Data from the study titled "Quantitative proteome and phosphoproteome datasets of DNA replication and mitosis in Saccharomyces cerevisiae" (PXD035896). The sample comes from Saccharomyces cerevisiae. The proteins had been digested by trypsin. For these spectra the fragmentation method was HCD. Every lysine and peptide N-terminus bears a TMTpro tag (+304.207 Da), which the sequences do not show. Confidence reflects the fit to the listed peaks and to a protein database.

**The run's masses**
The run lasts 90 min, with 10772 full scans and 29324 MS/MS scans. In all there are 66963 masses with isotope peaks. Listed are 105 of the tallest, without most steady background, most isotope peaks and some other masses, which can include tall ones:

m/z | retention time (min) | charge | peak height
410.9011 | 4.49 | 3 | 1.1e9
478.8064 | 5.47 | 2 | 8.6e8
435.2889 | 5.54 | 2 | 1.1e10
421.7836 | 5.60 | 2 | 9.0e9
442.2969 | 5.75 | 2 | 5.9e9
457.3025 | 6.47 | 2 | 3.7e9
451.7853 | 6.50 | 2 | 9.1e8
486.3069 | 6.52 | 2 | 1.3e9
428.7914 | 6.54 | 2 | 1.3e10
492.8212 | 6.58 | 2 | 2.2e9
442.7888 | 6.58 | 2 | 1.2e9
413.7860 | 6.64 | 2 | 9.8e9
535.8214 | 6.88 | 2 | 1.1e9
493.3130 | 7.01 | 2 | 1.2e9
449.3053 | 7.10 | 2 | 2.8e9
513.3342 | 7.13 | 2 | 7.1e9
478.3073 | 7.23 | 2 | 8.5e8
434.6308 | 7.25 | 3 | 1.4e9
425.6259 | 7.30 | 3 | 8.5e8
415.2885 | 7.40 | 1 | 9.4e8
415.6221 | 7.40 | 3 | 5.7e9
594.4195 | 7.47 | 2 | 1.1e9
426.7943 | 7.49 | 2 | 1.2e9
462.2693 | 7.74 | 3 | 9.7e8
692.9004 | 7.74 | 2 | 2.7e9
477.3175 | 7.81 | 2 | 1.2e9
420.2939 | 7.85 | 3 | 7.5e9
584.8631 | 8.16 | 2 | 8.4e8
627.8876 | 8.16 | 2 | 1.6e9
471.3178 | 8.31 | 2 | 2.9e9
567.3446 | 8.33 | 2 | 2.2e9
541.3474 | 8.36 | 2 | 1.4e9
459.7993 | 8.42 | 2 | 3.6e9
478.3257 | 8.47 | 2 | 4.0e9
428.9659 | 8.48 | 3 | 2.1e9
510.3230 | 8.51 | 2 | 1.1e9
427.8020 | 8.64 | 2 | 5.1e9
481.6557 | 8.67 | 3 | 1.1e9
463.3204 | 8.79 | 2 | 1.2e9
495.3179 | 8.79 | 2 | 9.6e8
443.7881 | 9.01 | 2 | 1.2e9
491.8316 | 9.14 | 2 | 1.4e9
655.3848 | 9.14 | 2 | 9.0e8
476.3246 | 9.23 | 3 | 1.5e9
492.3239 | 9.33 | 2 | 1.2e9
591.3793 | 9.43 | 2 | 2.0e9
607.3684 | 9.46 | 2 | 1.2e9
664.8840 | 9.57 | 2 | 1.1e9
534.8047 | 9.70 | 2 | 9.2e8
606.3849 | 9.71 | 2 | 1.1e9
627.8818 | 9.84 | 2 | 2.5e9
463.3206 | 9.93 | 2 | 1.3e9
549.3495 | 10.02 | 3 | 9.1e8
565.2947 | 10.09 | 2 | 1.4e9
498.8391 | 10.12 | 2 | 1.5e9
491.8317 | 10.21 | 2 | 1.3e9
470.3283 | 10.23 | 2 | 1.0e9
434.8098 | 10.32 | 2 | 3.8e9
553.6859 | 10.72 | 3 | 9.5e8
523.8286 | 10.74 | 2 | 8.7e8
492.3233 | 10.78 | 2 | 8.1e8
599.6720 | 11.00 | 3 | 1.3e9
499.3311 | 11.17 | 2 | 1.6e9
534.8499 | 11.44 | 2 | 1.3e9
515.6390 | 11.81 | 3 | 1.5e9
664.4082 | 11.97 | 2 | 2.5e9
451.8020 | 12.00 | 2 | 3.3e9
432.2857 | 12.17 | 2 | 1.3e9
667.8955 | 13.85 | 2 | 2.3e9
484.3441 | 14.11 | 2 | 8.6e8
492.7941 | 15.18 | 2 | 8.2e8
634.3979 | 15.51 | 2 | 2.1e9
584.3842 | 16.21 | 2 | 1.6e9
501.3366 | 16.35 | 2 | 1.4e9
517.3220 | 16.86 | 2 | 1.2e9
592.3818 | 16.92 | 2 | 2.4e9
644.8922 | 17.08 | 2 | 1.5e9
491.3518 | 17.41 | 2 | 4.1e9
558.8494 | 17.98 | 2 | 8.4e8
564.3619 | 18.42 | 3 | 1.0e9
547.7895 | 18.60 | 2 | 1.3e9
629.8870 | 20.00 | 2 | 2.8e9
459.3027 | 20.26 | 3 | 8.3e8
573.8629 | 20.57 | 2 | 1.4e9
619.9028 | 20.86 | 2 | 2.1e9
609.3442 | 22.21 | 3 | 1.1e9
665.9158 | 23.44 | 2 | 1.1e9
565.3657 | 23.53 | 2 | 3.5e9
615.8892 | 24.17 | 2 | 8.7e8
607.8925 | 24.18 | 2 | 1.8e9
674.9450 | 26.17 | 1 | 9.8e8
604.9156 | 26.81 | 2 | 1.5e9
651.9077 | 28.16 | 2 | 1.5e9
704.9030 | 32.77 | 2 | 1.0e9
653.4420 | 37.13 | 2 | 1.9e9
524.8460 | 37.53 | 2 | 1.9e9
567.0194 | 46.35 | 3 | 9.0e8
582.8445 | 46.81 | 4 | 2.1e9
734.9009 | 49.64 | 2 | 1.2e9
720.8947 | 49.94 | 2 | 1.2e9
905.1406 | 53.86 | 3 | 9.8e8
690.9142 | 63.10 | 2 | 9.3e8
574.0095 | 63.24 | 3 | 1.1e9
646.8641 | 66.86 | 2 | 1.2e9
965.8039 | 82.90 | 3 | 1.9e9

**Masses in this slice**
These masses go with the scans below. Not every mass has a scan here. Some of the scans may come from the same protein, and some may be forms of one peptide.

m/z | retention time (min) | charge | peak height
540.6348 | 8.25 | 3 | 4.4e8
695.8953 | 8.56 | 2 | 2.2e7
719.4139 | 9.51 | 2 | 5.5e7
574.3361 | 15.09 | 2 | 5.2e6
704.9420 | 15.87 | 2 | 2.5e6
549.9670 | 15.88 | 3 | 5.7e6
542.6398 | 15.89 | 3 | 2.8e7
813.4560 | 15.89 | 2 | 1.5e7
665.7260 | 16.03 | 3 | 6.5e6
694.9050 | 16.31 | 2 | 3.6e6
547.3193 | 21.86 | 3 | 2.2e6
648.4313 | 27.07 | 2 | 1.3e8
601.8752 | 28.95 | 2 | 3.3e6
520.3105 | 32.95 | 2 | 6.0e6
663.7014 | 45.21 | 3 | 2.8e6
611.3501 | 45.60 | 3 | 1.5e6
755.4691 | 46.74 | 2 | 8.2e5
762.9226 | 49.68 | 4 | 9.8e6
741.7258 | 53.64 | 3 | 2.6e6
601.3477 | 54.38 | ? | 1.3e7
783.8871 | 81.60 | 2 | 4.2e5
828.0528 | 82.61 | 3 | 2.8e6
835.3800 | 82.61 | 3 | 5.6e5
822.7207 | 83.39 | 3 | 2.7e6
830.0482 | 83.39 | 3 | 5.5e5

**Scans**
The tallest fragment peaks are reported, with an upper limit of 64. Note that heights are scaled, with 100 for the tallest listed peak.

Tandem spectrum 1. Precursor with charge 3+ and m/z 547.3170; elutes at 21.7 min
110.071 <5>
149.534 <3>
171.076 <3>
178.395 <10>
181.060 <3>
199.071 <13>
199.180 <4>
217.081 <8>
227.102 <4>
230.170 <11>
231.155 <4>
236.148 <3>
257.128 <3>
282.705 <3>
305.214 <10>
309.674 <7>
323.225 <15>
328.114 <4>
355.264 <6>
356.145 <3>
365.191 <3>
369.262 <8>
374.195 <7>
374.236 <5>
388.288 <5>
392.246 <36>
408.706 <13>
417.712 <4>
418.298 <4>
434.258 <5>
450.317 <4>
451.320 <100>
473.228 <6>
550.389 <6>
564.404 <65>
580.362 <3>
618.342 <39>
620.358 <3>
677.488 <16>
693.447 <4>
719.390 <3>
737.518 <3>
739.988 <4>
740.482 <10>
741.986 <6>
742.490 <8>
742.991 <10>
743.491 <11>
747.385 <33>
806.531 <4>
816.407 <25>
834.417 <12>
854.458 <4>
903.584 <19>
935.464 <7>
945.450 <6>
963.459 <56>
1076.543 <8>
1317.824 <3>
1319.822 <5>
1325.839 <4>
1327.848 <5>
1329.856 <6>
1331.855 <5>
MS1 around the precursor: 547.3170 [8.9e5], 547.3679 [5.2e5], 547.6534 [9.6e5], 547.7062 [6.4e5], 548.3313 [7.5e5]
Assigned peaks: y(1) at 451.320, y(2) at 564.404, y(2)++ at 282.705, y(3) at 677.488, y(4) at 806.531, b(1) at 392.246, b(3) at 618.342, b(4) at 747.385, b(5) at 834.417, b(6) at 963.459, b(7) at 1076.543, b(5)-H2O at 816.407, b(6)-H2O at 945.450, a(4) at 719.390, a(6) at 935.464, int ES-H2O at 199.071, int ES at 217.081, int PE at 227.102, int PEE at 356.145, intact tag at 305.214
Peptide call: SPEESELLK (prob. 99%)
From: Small ribosomal subunit protein mS26 (PET123, P17558)

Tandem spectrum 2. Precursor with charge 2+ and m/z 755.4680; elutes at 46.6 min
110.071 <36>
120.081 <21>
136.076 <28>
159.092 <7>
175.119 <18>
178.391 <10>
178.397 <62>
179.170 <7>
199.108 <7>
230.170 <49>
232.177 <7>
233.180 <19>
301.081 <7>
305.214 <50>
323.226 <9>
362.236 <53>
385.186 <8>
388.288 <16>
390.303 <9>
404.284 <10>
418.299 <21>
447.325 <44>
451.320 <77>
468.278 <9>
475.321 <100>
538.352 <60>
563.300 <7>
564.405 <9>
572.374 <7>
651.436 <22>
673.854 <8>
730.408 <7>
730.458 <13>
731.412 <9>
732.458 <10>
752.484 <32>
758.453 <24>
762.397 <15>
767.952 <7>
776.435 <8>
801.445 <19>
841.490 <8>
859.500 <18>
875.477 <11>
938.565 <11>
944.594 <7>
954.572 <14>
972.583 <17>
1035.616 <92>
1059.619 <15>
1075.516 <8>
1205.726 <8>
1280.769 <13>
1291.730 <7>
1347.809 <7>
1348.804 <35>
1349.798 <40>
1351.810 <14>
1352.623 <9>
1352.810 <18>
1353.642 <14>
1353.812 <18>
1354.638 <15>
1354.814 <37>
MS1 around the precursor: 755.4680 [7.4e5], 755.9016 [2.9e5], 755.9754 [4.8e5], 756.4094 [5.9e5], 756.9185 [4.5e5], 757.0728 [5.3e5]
Assigned peaks: y(1) at 451.320, y(2) at 538.352, y(3) at 651.436, y(4) at 752.484, y(5) at 938.565, y(6) at 1035.616, b(1) at 362.236, b(2) at 475.321, b(3) at 572.374, b(4) at 758.453, b(5) at 859.500, b(6) at 972.583, b(7) at 1059.619, b(5)-H2O at 841.490, b(6)-H2O at 954.572, a(2) at 447.325, a(4) at 730.458, a(6) at 944.594, int PWT at 385.186, W immonium at 159.092, intact tag at 305.214
Peptide call: GLPWTISK (prob. 99%)
From: Oxaloacetate tautomerase FMP41, mitochondrial (FMP41, P53889)

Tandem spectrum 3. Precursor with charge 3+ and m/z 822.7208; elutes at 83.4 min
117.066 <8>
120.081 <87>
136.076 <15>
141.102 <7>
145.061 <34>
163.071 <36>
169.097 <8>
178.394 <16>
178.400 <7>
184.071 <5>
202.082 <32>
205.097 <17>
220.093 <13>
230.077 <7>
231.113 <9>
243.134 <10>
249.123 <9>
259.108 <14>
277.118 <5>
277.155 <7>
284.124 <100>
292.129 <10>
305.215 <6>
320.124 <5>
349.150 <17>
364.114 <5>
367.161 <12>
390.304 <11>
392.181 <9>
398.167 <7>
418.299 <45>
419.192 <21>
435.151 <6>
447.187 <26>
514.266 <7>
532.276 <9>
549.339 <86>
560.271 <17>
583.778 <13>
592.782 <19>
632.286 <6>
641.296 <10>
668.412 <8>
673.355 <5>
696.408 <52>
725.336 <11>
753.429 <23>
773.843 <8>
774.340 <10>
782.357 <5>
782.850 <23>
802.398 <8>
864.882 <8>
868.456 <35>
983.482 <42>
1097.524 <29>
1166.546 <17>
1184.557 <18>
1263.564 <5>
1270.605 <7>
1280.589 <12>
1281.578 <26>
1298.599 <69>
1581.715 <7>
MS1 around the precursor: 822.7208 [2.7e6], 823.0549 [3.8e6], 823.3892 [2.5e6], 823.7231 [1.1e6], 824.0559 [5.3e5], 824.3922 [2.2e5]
Assigned peaks: y(2) at 163.071, y(3) at 220.093, y(4) at 367.161, b(1) at 418.299, b(2) at 549.339, b(3) at 696.408, b(4) at 753.429, b(5) at 868.456, b(6) at 983.482, b(7) at 1097.524, b(8) at 1184.557, b(9) at 1298.599, b(12) at 1581.715, y(2)-H2O at 145.061, y(3)-H2O at 202.082, y(4)-H2O at 349.150, b(8)-H2O at 1166.546, b(9)-H2O at 1280.589, b(9)-NH3 at 1281.578, a(1) at 390.304, a(3) at 668.412, a(9) at 1270.605, int PA-CO at 141.102, int PA at 169.097, int FG at 205.097, int DN at 230.077, int LE at 243.134, int EF-CO at 249.123, int EF-H2O at 259.108, int EF at 277.118, int YL at 277.155, int PAD at 284.124, int FGS at 292.129, int FGD at 320.124, int DYL at 392.181, int NPAD at 398.167, int FGDD at 435.151, int PADY at 447.187, int PADYL at 560.271, int PADYLL at 673.355, F immonium at 120.081, Y immonium at 136.076, intact tag at 305.215
Peptide call: LMFGDDNSNPADYLLEFGSG (prob. 99%)
From: Retrograde regulation protein 3 (RTG3, P38165)

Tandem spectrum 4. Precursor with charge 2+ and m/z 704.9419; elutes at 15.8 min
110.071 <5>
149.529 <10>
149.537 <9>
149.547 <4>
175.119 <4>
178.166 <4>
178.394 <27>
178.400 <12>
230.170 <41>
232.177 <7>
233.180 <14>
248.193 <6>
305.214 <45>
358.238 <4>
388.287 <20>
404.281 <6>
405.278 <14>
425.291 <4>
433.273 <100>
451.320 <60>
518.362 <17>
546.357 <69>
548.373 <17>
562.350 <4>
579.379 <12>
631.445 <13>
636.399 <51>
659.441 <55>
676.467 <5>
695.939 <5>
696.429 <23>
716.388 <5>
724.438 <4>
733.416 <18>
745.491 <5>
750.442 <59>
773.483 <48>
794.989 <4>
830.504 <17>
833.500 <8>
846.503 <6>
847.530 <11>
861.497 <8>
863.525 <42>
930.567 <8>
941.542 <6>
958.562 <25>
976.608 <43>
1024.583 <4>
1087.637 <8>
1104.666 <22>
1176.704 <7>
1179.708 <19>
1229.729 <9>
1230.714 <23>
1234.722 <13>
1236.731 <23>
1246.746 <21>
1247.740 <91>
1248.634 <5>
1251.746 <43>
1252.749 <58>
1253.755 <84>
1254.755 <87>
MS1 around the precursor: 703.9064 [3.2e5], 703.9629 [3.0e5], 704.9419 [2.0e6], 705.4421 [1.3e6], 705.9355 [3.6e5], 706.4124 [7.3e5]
Assigned peaks: y(1) at 451.320, y(2) at 579.379, y(3) at 636.399, y(4) at 750.442, y(5) at 863.525, y(6) at 976.608, b(1) at 433.273, b(2) at 546.357, b(3) at 659.441, b(4) at 773.483, b(5) at 830.504, b(6) at 958.562, y(2)-NH3 at 562.350, y(4)-NH3 at 733.416, y(5)-NH3 at 846.503, b(6)-NH3 at 941.542, a(1) at 405.278, a(2) at 518.362, a(3) at 631.445, a(4) at 745.491, a(6) at 930.567, prec-H2O++ at 695.939, prec-NH3++ at 696.429, intact tag at 305.214
Peptide call: QLLNGQK (prob. 99%)
From: Large ribosomal subunit protein uL13A (RPL16A, P26784)

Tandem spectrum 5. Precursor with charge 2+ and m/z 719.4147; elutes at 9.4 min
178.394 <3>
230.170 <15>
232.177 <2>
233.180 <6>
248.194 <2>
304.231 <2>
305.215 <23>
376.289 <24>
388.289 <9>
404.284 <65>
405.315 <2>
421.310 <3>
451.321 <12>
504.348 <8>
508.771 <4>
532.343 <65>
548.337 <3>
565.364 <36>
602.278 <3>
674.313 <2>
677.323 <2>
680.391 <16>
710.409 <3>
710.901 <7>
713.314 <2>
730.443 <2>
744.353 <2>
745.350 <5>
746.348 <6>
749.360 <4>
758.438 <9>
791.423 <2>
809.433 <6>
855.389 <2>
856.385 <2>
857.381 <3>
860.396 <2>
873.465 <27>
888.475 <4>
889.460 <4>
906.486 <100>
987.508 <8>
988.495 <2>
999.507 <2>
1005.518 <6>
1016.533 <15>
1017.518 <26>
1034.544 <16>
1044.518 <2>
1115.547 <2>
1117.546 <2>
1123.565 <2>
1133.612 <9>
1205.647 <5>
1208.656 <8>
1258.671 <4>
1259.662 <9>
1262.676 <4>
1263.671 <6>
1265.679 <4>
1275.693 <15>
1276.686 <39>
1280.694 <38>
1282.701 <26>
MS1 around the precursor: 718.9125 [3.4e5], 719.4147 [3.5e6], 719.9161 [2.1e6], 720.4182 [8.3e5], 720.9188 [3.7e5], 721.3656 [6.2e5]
Assigned peaks: y(1) at 451.321, y(2) at 565.364, y(3) at 680.391, y(4) at 809.433, y(5) at 906.486, y(6) at 1034.544, b(1) at 404.284, b(2) at 532.343, b(4) at 758.438, b(5) at 873.465, b(6) at 987.508, y(2)-NH3 at 548.337, y(4)-H2O at 791.423, y(5)-H2O at 888.475, y(5)-NH3 at 889.460, y(6)-H2O at 1016.533, y(6)-NH3 at 1017.518, y(6)-H2O++ at 508.771, a(1) at 376.289, a(2) at 504.348, a(4) at 730.443, prec-H2O++ at 710.409, prec-NH3++ at 710.901, intact tag at 305.215
Peptide call: VQPEDNK (prob. 99%)
From: 12 kDa heat shock protein (HSP12, P22943)

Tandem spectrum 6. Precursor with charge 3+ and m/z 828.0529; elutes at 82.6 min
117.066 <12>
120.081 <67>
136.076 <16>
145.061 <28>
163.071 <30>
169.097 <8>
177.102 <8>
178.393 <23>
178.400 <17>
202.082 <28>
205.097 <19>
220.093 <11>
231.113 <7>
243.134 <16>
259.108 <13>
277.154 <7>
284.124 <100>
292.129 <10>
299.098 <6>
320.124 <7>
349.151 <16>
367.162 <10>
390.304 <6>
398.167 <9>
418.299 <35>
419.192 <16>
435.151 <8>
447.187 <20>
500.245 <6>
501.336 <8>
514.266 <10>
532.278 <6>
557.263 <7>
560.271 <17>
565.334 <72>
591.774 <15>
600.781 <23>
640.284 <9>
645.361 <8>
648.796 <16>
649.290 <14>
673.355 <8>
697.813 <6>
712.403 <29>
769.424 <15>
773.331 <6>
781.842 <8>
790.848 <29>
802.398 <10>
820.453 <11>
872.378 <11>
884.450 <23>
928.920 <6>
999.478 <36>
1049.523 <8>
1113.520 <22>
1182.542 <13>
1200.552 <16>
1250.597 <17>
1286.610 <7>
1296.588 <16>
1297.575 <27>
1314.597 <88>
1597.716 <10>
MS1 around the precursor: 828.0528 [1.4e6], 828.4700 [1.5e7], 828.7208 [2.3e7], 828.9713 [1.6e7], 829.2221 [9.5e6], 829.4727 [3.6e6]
Compared with scan 3, the neutral mass is about 16.00 Da heavier. Shared peaks include scan 3's b(1), y(2), y(3) and y(4). Moved by the same mass: that scan's b(2) to 565.334, b(3) to 712.403, b(4) to 769.424, b(5) to 884.450, b(6) to 999.478.
Assigned peaks: y(2) at 163.071, y(3) at 220.093, y(4) at 367.162, b(1) at 418.299, b(2) at 565.334, b(3) at 712.403, b(4) at 769.424, b(5) at 884.450, b(6) at 999.478, b(7) at 1113.520, b(8) at 1200.552, b(9) at 1314.597, b(12) at 1597.716, y(2)-H2O at 145.061, y(3)-H2O at 202.082, y(4)-H2O at 349.151, b(2)-CH4SO at 501.336, b(5)-CH4SO at 820.453, b(7)-CH4SO at 1049.523, b(8)-H2O at 1182.542, b(9)-CH4SO at 1250.597, b(9)-H2O at 1296.588, b(9)-NH3 at 1297.575, a(1) at 390.304, a(9) at 1286.610, int PA at 169.097, int FG-CO at 177.102, int FG at 205.097, int LE at 243.134, int YL at 277.154, int PAD at 284.124, int FGS at 292.129, int FGD at 320.124, int NPAD at 398.167, int FGDD at 435.151, int PADY at 447.187, int PADYL at 560.271, int PADYLL at 673.355, F immonium at 120.081, Y immonium at 136.076
Peptide call: LM[+15.9949]FGDDNSNPADYLLEFGSG (prob. 99%)
From: Retrograde regulation protein 3 (RTG3, P38165)

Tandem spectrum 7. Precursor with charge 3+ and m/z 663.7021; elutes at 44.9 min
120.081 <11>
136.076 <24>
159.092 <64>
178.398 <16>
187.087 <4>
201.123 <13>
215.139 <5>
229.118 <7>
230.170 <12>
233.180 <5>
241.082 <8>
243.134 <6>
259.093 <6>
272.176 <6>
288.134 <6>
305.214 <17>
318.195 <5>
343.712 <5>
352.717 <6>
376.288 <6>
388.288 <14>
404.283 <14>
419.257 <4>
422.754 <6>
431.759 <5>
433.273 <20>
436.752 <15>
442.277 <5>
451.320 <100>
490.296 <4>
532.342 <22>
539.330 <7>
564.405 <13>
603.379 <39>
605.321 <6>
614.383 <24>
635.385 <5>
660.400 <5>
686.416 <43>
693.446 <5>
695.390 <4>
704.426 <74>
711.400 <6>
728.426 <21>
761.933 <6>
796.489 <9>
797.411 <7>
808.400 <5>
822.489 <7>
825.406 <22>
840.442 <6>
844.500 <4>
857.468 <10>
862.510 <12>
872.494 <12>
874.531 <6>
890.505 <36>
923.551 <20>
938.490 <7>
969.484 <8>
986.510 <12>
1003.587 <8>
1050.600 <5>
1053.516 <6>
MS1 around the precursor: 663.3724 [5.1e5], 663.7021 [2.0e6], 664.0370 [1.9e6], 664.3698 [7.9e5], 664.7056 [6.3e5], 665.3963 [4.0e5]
Assigned peaks: y(1) at 451.320, y(2) at 614.383, y(3) at 728.426, y(4) at 857.468, y(5) at 986.510, b(1) at 433.273, b(2) at 532.342, b(3) at 603.379, b(4) at 704.426, b(5) at 890.505, b(6) at 1003.587, y(3)-NH3 at 711.400, y(4)-NH3 at 840.442, y(5)-NH3 at 969.484, b(4)-H2O at 686.416, b(5)-H2O at 872.494, a(5) at 862.510, int IE-CO at 215.139, int EE-H2O at 241.082, int IE at 243.134, int EE at 259.093, int TW at 288.134, Y immonium at 136.076, W immonium at 159.092, intact tag at 305.214
Peptide call: QVATWIEENYK (prob. 99%)
From: Acetyl-CoA carboxylase (ACC1, Q00955)

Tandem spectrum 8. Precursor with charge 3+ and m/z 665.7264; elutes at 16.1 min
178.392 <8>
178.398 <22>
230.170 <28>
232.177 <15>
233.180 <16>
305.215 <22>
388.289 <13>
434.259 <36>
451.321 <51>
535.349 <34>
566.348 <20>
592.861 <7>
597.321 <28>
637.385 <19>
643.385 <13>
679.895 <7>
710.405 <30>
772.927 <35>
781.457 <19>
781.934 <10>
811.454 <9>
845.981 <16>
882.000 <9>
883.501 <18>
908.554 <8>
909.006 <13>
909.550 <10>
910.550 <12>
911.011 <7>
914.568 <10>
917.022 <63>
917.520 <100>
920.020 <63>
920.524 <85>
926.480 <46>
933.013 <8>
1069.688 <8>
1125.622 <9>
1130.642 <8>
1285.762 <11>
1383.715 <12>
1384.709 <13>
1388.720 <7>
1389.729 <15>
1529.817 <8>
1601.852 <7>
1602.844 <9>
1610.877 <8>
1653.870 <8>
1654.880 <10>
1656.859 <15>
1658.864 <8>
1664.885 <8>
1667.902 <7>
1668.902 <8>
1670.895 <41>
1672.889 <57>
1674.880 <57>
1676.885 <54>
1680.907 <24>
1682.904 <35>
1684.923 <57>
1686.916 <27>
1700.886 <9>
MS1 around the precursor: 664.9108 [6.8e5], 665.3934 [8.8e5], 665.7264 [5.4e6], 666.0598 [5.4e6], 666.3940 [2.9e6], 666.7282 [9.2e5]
Assigned peaks: y(1) at 451.321, y(2) at 566.348, y(3) at 637.385, y(4) at 1069.688, y(4)++ at 535.349, y(5)++ at 592.861, y(6) at 1285.762, y(6)++ at 643.385, y(8)++ at 781.457, b(1) at 434.259, b(2) at 597.321, b(3) at 710.405, b(4) at 811.454, b(5) at 926.480, b(6)++ at 679.895, b(8)++ at 772.927, intact tag at 305.215
Peptide call: EYITDKADK (prob. 99%)
From: 12 kDa heat shock protein (HSP12, P22943)

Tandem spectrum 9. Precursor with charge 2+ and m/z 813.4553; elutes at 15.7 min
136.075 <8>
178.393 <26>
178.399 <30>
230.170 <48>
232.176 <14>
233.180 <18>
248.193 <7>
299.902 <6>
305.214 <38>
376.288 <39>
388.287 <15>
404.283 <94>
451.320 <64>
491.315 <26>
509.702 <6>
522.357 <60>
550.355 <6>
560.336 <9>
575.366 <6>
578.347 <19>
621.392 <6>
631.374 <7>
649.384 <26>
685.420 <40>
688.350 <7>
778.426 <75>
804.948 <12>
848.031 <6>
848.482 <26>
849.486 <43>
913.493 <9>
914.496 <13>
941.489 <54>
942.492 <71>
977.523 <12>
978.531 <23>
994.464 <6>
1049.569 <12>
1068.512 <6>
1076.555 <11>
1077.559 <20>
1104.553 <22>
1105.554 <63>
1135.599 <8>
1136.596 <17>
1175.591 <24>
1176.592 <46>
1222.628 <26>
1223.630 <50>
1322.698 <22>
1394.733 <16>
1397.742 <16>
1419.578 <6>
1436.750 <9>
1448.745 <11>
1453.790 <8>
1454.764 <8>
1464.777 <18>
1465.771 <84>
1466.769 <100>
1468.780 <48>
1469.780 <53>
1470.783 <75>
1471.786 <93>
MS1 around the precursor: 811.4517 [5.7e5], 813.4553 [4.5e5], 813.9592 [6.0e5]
Assigned peaks: y(1) at 451.320, y(2) at 522.357, y(3) at 685.420, y(4) at 848.482, y(5) at 977.523, y(7) at 1135.599, y(8) at 1222.628, b(1) at 404.283, b(2) at 491.315, b(3) at 578.347, b(4) at 649.384, b(5) at 778.426, b(6) at 941.489, b(7) at 1104.553, b(8) at 1175.591, b(3)-H2O at 560.336, b(4)-H2O at 631.374, a(1) at 376.288, a(3) at 550.355, a(4) at 621.392, a(6) at 913.493, a(7) at 1076.555, prec-NH3++ at 804.948, Y immonium at 136.075, intact tag at 305.214
Peptide call: VSSAEYYAK (prob. 99%)
From: Large ribosomal subunit protein uL13A (RPL16A, P26784)

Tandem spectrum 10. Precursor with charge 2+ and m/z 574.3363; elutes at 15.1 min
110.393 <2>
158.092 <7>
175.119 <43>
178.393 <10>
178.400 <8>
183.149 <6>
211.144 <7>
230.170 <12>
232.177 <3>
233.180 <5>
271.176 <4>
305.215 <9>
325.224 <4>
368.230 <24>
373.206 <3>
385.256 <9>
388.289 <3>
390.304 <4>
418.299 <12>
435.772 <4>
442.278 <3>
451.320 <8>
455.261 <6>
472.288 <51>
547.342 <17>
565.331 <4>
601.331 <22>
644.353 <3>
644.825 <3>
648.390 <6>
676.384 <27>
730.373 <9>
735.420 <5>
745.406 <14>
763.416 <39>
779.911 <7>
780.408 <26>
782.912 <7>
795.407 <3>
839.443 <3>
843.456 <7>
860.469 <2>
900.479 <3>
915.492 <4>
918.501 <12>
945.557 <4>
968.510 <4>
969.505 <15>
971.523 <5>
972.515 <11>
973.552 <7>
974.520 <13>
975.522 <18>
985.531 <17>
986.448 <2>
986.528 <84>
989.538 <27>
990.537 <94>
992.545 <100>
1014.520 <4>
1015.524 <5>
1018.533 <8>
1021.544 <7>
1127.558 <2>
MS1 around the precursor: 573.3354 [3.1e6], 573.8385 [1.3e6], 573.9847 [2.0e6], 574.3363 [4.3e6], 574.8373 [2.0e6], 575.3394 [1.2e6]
Assigned peaks: y(1) at 175.119, y(3) at 385.256, y(4) at 472.288, y(5) at 601.331, y(6) at 730.373, b(1) at 418.299, b(2) at 547.342, b(3) at 676.384, b(4) at 763.416, b(5) at 860.469, b(6) at 973.552, y(1)-NH3 at 158.092, y(2)-NH3 at 271.176, y(3)-NH3 at 368.230, y(4)-NH3 at 455.261, b(4)-H2O at 745.406, a(1) at 390.304, a(3) at 648.390, a(4) at 735.420, a(6) at 945.557, prec-H2O++ at 565.331, intact tag at 305.215
Peptide call: LEESPLR (prob. 99%)
From: Acetyl-CoA carboxylase (ACC1, Q00955)

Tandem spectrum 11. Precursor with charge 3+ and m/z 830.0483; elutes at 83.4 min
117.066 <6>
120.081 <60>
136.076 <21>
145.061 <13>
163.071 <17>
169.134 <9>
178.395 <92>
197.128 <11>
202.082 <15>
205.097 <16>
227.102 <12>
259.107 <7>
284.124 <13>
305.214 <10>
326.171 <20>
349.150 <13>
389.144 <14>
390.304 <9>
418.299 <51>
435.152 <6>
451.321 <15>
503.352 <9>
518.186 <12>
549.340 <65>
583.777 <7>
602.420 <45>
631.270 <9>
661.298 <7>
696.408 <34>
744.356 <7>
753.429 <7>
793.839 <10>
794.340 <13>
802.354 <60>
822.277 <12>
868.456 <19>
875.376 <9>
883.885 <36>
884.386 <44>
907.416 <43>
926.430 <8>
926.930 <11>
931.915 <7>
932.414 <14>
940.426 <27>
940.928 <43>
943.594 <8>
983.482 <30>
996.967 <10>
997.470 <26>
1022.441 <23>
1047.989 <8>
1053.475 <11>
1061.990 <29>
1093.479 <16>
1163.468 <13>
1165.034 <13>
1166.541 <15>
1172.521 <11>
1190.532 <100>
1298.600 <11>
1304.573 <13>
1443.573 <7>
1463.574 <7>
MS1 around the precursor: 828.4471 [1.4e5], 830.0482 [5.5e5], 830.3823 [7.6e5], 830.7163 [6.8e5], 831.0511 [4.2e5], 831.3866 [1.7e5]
Assigned peaks: no assignments
Peptide call: no reliable match

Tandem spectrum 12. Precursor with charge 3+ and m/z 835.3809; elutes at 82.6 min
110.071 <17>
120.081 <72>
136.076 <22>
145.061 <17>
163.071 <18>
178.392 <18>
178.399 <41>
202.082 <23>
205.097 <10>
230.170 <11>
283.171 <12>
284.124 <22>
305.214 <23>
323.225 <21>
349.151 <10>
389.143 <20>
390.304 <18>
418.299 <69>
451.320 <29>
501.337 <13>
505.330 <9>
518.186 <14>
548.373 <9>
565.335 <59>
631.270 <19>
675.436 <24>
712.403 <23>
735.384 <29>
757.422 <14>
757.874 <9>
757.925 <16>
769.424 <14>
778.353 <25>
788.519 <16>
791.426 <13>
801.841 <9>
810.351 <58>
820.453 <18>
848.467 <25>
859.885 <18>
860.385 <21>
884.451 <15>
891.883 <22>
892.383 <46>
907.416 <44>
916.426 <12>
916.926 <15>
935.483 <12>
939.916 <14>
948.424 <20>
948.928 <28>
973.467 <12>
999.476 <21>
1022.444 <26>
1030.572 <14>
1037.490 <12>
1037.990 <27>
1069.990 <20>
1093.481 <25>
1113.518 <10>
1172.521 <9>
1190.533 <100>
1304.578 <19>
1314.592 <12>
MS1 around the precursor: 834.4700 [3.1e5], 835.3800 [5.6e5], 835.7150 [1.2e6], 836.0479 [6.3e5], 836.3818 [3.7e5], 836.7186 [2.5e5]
Assigned peaks: no assignments
Peptide call: none found

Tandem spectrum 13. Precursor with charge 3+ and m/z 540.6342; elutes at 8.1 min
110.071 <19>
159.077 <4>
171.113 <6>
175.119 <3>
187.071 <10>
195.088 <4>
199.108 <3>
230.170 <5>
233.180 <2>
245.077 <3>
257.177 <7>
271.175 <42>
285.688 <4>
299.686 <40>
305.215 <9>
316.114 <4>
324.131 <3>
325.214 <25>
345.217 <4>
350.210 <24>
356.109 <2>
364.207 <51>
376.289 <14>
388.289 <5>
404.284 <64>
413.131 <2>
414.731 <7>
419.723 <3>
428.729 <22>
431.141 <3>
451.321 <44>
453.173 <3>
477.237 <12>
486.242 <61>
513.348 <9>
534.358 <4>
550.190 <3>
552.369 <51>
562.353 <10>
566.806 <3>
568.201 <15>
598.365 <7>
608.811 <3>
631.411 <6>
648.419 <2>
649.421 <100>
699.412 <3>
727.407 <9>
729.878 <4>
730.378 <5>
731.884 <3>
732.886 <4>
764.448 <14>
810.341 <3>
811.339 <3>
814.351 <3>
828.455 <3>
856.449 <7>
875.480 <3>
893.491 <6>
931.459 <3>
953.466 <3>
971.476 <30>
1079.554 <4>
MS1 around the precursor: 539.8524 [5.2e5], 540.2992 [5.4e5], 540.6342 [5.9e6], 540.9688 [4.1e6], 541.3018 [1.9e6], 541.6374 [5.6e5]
Assigned peaks: y(1) at 451.321, y(2) at 552.369, y(3) at 649.421, y(3)++ at 325.214, y(4) at 764.448, y(5) at 893.491, y(7) at 1079.554, y(8)++ at 608.811, b(1) at 404.284, b(2)++ at 271.175, b(3) at 598.365, b(3)++ at 299.686, b(4) at 727.407, b(4)++ at 364.207, b(5) at 856.449, b(5)++ at 428.729, b(6) at 971.476, b(6)++ at 486.242, y(2)-H2O at 534.358, y(3)-H2O at 631.411, y(5)-H2O at 875.480, b(5)-H2O++ at 419.723, b(6)-H2O at 953.466, b(6)-H2O++ at 477.237, a(1) at 376.289, a(2) at 513.348, a(4) at 699.412, a(5) at 828.455, int GE-CO at 159.077, int PT-CO at 171.113, int GE at 187.071, int HG at 195.088, int PT at 199.108, int ED at 245.077, int GEE at 316.114, int HGE at 324.131, int GEED at 431.141, int HGEE at 453.173, H immonium at 110.071, intact tag at 305.215
Peptide call: VHGEEDPTK (prob. 99%)
From: 12 kDa heat shock protein (HSP12, P22943)

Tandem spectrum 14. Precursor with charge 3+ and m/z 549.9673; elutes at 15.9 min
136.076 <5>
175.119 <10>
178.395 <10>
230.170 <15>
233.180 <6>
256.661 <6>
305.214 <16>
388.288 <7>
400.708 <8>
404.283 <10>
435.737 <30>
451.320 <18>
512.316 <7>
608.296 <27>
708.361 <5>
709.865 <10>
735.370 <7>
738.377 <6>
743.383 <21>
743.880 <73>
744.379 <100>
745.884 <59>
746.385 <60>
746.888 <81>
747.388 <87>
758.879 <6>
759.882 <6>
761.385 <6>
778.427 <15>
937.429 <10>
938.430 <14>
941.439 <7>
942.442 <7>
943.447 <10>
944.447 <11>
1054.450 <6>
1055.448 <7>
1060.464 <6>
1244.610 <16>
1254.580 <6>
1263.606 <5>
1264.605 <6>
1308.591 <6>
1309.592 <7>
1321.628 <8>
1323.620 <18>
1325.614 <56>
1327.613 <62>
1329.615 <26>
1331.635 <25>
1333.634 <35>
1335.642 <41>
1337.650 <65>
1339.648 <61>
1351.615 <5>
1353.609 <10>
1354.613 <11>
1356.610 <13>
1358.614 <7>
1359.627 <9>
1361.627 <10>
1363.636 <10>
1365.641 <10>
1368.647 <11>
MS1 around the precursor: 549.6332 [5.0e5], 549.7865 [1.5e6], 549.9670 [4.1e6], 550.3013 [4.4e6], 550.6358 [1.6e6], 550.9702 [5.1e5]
Assigned peaks: no assignments
Peptide call: none found

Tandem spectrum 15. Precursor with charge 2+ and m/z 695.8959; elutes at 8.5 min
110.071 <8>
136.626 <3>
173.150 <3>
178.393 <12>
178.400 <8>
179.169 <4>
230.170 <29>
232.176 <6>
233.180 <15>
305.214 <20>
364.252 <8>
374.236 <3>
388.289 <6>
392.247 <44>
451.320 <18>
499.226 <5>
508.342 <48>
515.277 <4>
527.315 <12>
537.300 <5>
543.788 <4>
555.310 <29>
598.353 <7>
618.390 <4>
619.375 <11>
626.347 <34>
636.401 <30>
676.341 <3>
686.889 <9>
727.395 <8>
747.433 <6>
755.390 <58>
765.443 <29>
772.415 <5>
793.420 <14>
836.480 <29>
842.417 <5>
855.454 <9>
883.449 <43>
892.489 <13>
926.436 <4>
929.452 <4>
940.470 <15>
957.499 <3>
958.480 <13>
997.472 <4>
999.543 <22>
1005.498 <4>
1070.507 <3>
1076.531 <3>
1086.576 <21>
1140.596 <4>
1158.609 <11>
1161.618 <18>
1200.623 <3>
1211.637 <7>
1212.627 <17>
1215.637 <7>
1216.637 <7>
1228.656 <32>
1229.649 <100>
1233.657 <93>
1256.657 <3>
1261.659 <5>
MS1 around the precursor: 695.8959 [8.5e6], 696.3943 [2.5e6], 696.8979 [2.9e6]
Assigned peaks: y(1) at 451.320, y(2) at 508.342, y(3) at 636.401, y(4) at 765.443, y(5) at 836.480, y(6) at 999.543, b(1) at 392.247, b(2) at 555.310, b(3) at 626.347, b(4) at 755.390, b(5) at 883.449, b(6) at 940.470, y(3)-H2O at 618.390, y(3)-NH3 at 619.375, y(4)-H2O at 747.433, b(2)-H2O at 537.300, a(1) at 364.252, a(2) at 527.315, a(3) at 598.353, a(4) at 727.395, a(5) at 855.454, prec-H2O++ at 686.889, intact tag at 305.214
Peptide call: SYAEQGK (prob. 99%)
From: 12 kDa heat shock protein (HSP12, P22943)

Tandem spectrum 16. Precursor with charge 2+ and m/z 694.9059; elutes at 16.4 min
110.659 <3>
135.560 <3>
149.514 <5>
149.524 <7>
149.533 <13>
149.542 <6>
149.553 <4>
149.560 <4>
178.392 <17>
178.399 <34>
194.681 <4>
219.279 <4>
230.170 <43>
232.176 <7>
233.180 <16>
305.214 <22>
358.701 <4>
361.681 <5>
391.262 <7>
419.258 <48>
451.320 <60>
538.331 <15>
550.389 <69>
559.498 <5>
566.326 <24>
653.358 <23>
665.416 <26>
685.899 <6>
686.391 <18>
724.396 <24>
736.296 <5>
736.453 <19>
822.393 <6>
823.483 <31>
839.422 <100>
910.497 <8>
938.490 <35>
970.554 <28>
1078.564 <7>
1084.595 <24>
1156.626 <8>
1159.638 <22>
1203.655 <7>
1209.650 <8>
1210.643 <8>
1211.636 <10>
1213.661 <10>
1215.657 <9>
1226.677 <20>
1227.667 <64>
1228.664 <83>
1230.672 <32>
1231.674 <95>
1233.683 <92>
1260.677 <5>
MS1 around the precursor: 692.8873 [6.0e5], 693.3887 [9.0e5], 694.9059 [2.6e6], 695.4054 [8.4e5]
Assigned peaks: y(1) at 451.320, y(2) at 550.389, y(3) at 665.416, y(4) at 736.453, y(5) at 823.483, y(6) at 970.554, b(1) at 419.258, b(2) at 566.326, b(3) at 653.358, b(4) at 724.396, b(5) at 839.422, b(6) at 938.490, b(5)-NH3 at 822.393, a(1) at 391.262, a(2) at 538.331, a(6) at 910.497, prec-H2O++ at 685.899, prec-NH3++ at 686.391, intact tag at 305.214
Peptide call: NFSADVK (prob. 99%)
From: Acetyl-CoA carboxylase (ACC1, Q00955)

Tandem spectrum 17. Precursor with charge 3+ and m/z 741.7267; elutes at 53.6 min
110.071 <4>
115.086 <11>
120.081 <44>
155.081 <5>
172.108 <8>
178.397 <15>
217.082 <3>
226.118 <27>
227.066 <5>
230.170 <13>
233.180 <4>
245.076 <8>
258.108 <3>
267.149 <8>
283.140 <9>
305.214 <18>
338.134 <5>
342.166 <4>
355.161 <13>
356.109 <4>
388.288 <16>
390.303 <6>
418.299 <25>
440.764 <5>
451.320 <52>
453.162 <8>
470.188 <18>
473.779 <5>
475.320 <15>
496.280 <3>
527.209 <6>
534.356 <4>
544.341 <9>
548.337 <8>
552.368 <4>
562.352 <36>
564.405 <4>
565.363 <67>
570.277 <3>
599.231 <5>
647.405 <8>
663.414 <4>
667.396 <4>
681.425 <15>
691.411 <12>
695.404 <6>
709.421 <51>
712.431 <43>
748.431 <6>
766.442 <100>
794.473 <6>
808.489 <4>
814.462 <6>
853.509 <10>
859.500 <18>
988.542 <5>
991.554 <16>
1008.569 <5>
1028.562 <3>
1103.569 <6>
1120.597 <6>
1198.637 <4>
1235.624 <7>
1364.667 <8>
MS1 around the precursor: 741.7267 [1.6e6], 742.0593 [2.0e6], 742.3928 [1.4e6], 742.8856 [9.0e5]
Assigned peaks: y(1) at 451.320, y(2) at 565.363, y(3) at 712.431, y(4) at 859.500, y(5) at 988.542, y(6) at 1103.569, b(1) at 418.299, b(2) at 475.320, b(3) at 562.352, b(4) at 709.421, b(5) at 766.442, b(7) at 991.554, b(8) at 1120.597, b(9) at 1235.624, b(10) at 1364.667, y(2)-NH3 at 548.337, y(3)-NH3 at 695.404, b(3)-H2O at 544.341, b(4)-H2O at 691.411, b(5)-H2O at 748.431, a(1) at 390.303, a(3) at 534.356, a(4) at 681.425, int GP at 155.081, int ED-CO at 217.082, int PQ at 226.118, int ED-H2O at 227.066, int ED at 245.076, int QE at 258.108, int GPQ at 283.140, int PQE at 355.161, int PQED at 470.188, int PQEDE at 599.231, F immonium at 120.081, intact tag at 305.214
Peptide call: IGSFGPQEDEFFNK (prob. 99%)
From: Acetyl-CoA carboxylase (ACC1, Q00955)

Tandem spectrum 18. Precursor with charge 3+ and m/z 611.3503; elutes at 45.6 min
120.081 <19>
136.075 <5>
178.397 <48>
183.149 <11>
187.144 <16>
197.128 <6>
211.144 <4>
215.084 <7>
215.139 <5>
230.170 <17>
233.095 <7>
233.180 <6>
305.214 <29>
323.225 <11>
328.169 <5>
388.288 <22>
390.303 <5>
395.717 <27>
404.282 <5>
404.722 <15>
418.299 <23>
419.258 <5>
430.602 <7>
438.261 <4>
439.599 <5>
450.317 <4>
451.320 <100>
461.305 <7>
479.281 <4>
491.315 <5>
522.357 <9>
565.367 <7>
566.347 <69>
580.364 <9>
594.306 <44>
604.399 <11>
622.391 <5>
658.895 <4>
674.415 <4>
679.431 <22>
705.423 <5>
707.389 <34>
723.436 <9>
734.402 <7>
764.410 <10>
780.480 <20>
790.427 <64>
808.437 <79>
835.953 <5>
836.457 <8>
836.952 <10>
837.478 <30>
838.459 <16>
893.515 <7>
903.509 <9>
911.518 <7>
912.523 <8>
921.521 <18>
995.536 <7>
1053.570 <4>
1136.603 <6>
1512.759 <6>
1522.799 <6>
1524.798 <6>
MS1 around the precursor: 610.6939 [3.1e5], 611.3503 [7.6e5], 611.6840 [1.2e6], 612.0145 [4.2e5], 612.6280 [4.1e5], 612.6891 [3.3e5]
Assigned peaks: y(1) at 451.320, y(2) at 566.347, y(3) at 679.431, y(4) at 780.480, y(5) at 911.518, b(2) at 479.281, b(3) at 594.306, b(4) at 707.389, b(5) at 808.437, b(6) at 921.521, y(5)-H2O at 893.515, b(5)-H2O at 790.427, b(6)-H2O at 903.509, int LT-CO at 187.144, int LT-H2O at 197.128, int MT-H2O at 215.084, int LT at 215.139, int MT at 233.095, intact tag at 305.214
Peptide call: SSDLTIMTLDK (prob. 99%)
From: Small ribosomal subunit protein mS26 (PET123, P17558)

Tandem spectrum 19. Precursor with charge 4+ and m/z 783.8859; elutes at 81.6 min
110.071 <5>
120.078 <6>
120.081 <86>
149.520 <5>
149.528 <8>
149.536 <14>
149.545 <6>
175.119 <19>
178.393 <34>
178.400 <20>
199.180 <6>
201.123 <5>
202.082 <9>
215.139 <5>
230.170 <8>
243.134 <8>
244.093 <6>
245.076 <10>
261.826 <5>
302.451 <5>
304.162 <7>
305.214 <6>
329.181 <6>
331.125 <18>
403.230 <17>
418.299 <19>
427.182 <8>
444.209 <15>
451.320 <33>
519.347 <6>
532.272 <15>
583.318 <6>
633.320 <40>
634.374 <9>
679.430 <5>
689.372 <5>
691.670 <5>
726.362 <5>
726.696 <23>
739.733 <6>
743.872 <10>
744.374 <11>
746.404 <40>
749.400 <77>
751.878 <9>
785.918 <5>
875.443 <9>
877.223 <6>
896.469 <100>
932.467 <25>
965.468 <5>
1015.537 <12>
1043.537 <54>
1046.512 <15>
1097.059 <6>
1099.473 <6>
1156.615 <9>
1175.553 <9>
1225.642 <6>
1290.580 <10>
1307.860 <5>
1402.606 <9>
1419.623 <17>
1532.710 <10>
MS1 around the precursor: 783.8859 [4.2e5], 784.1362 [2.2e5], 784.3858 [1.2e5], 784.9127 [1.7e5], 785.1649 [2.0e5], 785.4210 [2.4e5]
Assigned peaks: y(1) at 175.119, y(2) at 304.162, y(3) at 403.230, y(4) at 532.272, y(5) at 633.320, y(6) at 746.404, y(7) at 875.443, y(8) at 932.467, y(9) at 1046.512, y(10) at 1175.553, y(11) at 1290.580, y(12) at 1419.623, y(13) at 1532.710, b(1) at 418.299, b(2) at 519.347, b(3) at 634.374, b(4) at 749.400, b(5) at 896.469, b(6) at 1043.537, b(7) at 1156.615, y(12)-NH3 at 1402.606, b(8)-H2O at 1225.642, a(6) at 1015.537, int IS at 201.123, int SN at 202.082, int LT at 215.139, int EL at 243.134, int NE at 244.093, int ED at 245.076, int SNE at 331.125, int ISNE at 444.209, F immonium at 120.081, intact tag at 305.214
Peptide call: LTDDFFISNELIEDENGELTEVER selected as M+1 (prob. 98%)
From: Acetyl-CoA carboxylase (ACC1, Q00955)

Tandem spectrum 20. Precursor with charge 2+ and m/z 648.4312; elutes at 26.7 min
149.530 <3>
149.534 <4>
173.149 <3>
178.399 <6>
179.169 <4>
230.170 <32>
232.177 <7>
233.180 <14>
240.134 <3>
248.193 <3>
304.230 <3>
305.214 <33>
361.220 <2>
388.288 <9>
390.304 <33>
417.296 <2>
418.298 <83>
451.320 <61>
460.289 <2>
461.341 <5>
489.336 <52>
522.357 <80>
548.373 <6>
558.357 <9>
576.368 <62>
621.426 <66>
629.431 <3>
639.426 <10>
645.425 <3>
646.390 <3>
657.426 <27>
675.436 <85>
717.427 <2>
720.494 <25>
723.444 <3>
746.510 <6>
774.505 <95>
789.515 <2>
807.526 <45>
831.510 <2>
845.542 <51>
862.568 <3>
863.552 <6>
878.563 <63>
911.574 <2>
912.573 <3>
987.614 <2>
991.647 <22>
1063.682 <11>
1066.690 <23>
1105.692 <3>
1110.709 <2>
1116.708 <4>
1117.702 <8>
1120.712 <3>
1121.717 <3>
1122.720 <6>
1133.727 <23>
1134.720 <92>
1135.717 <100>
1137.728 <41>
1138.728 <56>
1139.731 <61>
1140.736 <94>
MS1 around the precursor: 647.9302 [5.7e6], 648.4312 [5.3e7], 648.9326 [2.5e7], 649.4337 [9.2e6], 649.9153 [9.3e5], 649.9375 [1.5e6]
Assigned peaks: y(1) at 451.320, y(2) at 522.357, y(3) at 621.426, y(4) at 720.494, y(5) at 807.526, y(6) at 878.563, b(1) at 418.298, b(2) at 489.336, b(3) at 576.368, b(4) at 675.436, b(5) at 774.505, b(6) at 845.542, y(5)-H2O at 789.515, b(3)-H2O at 558.357, b(4)-H2O at 657.426, a(1) at 390.304, a(2) at 461.341, a(3) at 548.373, a(5) at 746.510, prec-H2O++ at 639.426, intact tag at 305.214
Peptide call: LASVVAK (prob. 99%)
From: Large ribosomal subunit protein uL13A (RPL16A, P26784)

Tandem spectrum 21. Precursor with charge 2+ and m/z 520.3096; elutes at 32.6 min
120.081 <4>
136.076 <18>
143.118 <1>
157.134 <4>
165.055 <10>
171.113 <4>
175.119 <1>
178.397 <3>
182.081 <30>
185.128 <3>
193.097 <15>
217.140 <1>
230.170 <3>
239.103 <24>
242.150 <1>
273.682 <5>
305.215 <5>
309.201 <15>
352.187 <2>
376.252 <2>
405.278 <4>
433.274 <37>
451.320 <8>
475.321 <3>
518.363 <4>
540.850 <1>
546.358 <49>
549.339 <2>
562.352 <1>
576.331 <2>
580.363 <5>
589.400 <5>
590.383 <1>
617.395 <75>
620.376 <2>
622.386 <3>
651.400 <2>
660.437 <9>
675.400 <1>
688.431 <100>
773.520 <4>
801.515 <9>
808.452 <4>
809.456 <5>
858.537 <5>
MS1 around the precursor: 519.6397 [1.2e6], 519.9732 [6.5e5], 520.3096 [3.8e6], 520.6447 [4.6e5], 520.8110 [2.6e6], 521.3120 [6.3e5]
Assigned peaks: y(1) at 182.081, y(2) at 239.103, y(3) at 352.187, b(1) at 433.274, b(2) at 546.358, b(3) at 617.395, b(4) at 688.431, b(5) at 801.515, b(6) at 858.537, a(1) at 405.278, a(2) at 518.363, a(3) at 589.400, a(4) at 660.437, a(5) at 773.520, int LG-CO at 143.118, int LA-CO at 157.134, int LG at 171.113, int LA at 185.128, int ALG at 242.150, Y immonium at 136.076, intact tag at 305.215
Peptide call: QLAALGY (prob. 99%)
From: Large ribosomal subunit protein uL13A (RPL16A, P26784)

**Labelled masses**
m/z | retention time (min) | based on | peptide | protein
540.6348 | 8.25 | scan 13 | VHGEEDPTK | HSP12
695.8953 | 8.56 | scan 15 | SYAEQGK | HSP12
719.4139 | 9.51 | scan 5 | VQPEDNK | HSP12
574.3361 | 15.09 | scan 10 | LEESPLR | ACC1
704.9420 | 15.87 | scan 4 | QLLNGQK | RPL16A
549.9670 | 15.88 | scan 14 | unlabelled | -
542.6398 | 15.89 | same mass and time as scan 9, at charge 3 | VSSAEYYAK | RPL16A
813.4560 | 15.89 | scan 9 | VSSAEYYAK | RPL16A
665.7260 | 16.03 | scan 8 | EYITDKADK | HSP12
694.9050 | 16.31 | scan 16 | NFSADVK | ACC1
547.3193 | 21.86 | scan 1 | SPEESELLK | PET123
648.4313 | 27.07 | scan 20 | LASVVAK | RPL16A
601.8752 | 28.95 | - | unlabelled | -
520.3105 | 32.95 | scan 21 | QLAALGY | RPL16A
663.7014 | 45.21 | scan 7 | QVATWIEENYK | ACC1
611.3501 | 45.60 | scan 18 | SSDLTIMTLDK | PET123
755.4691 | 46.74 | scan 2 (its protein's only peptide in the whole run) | GLPWTISK | FMP41 (rests on one peptide)
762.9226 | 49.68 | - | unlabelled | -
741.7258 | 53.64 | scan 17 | IGSFGPQEDEFFNK | ACC1
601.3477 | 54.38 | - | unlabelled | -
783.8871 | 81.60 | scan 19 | LTDDFFISNELIEDENGELTEVER selected as M+1 | ACC1
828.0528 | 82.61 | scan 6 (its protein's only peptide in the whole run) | LM[+15.9949]FGDDNSNPADYLLEFGSG | RTG3 (rests on one peptide)
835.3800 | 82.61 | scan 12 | unlabelled | -
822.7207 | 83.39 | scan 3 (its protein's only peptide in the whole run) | LMFGDDNSNPADYLLEFGSG | RTG3 (rests on one peptide)
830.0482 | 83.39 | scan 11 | unlabelled | -

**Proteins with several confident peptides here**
- Scans 1 and 18: 2 peptides of Small ribosomal subunit protein mS26 (PET123, P17558). These scans cover residues 148-158 and 169-177 of its 318 residues.
- Scans 4, 9, 20 and 21: 4 peptides of Large ribosomal subunit protein uL13A (RPL16A, P26784). These scans cover residues 19-32, 162-170 and 193-199 of its 199 residues.
- Scans 5, 8, 13 and 15: 4 peptides of 12 kDa heat shock protein (HSP12, P22943). These scans cover residues 24-39, 44-50 and 100-108 of its 109 residues.
- Scans 7, 10, 16, 17 and 19: 5 peptides of Acetyl-CoA carboxylase (ACC1, Q00955). These scans cover residues 41-47, 1525-1555, 1593-1606 and 2170-2180 of its 2233 residues.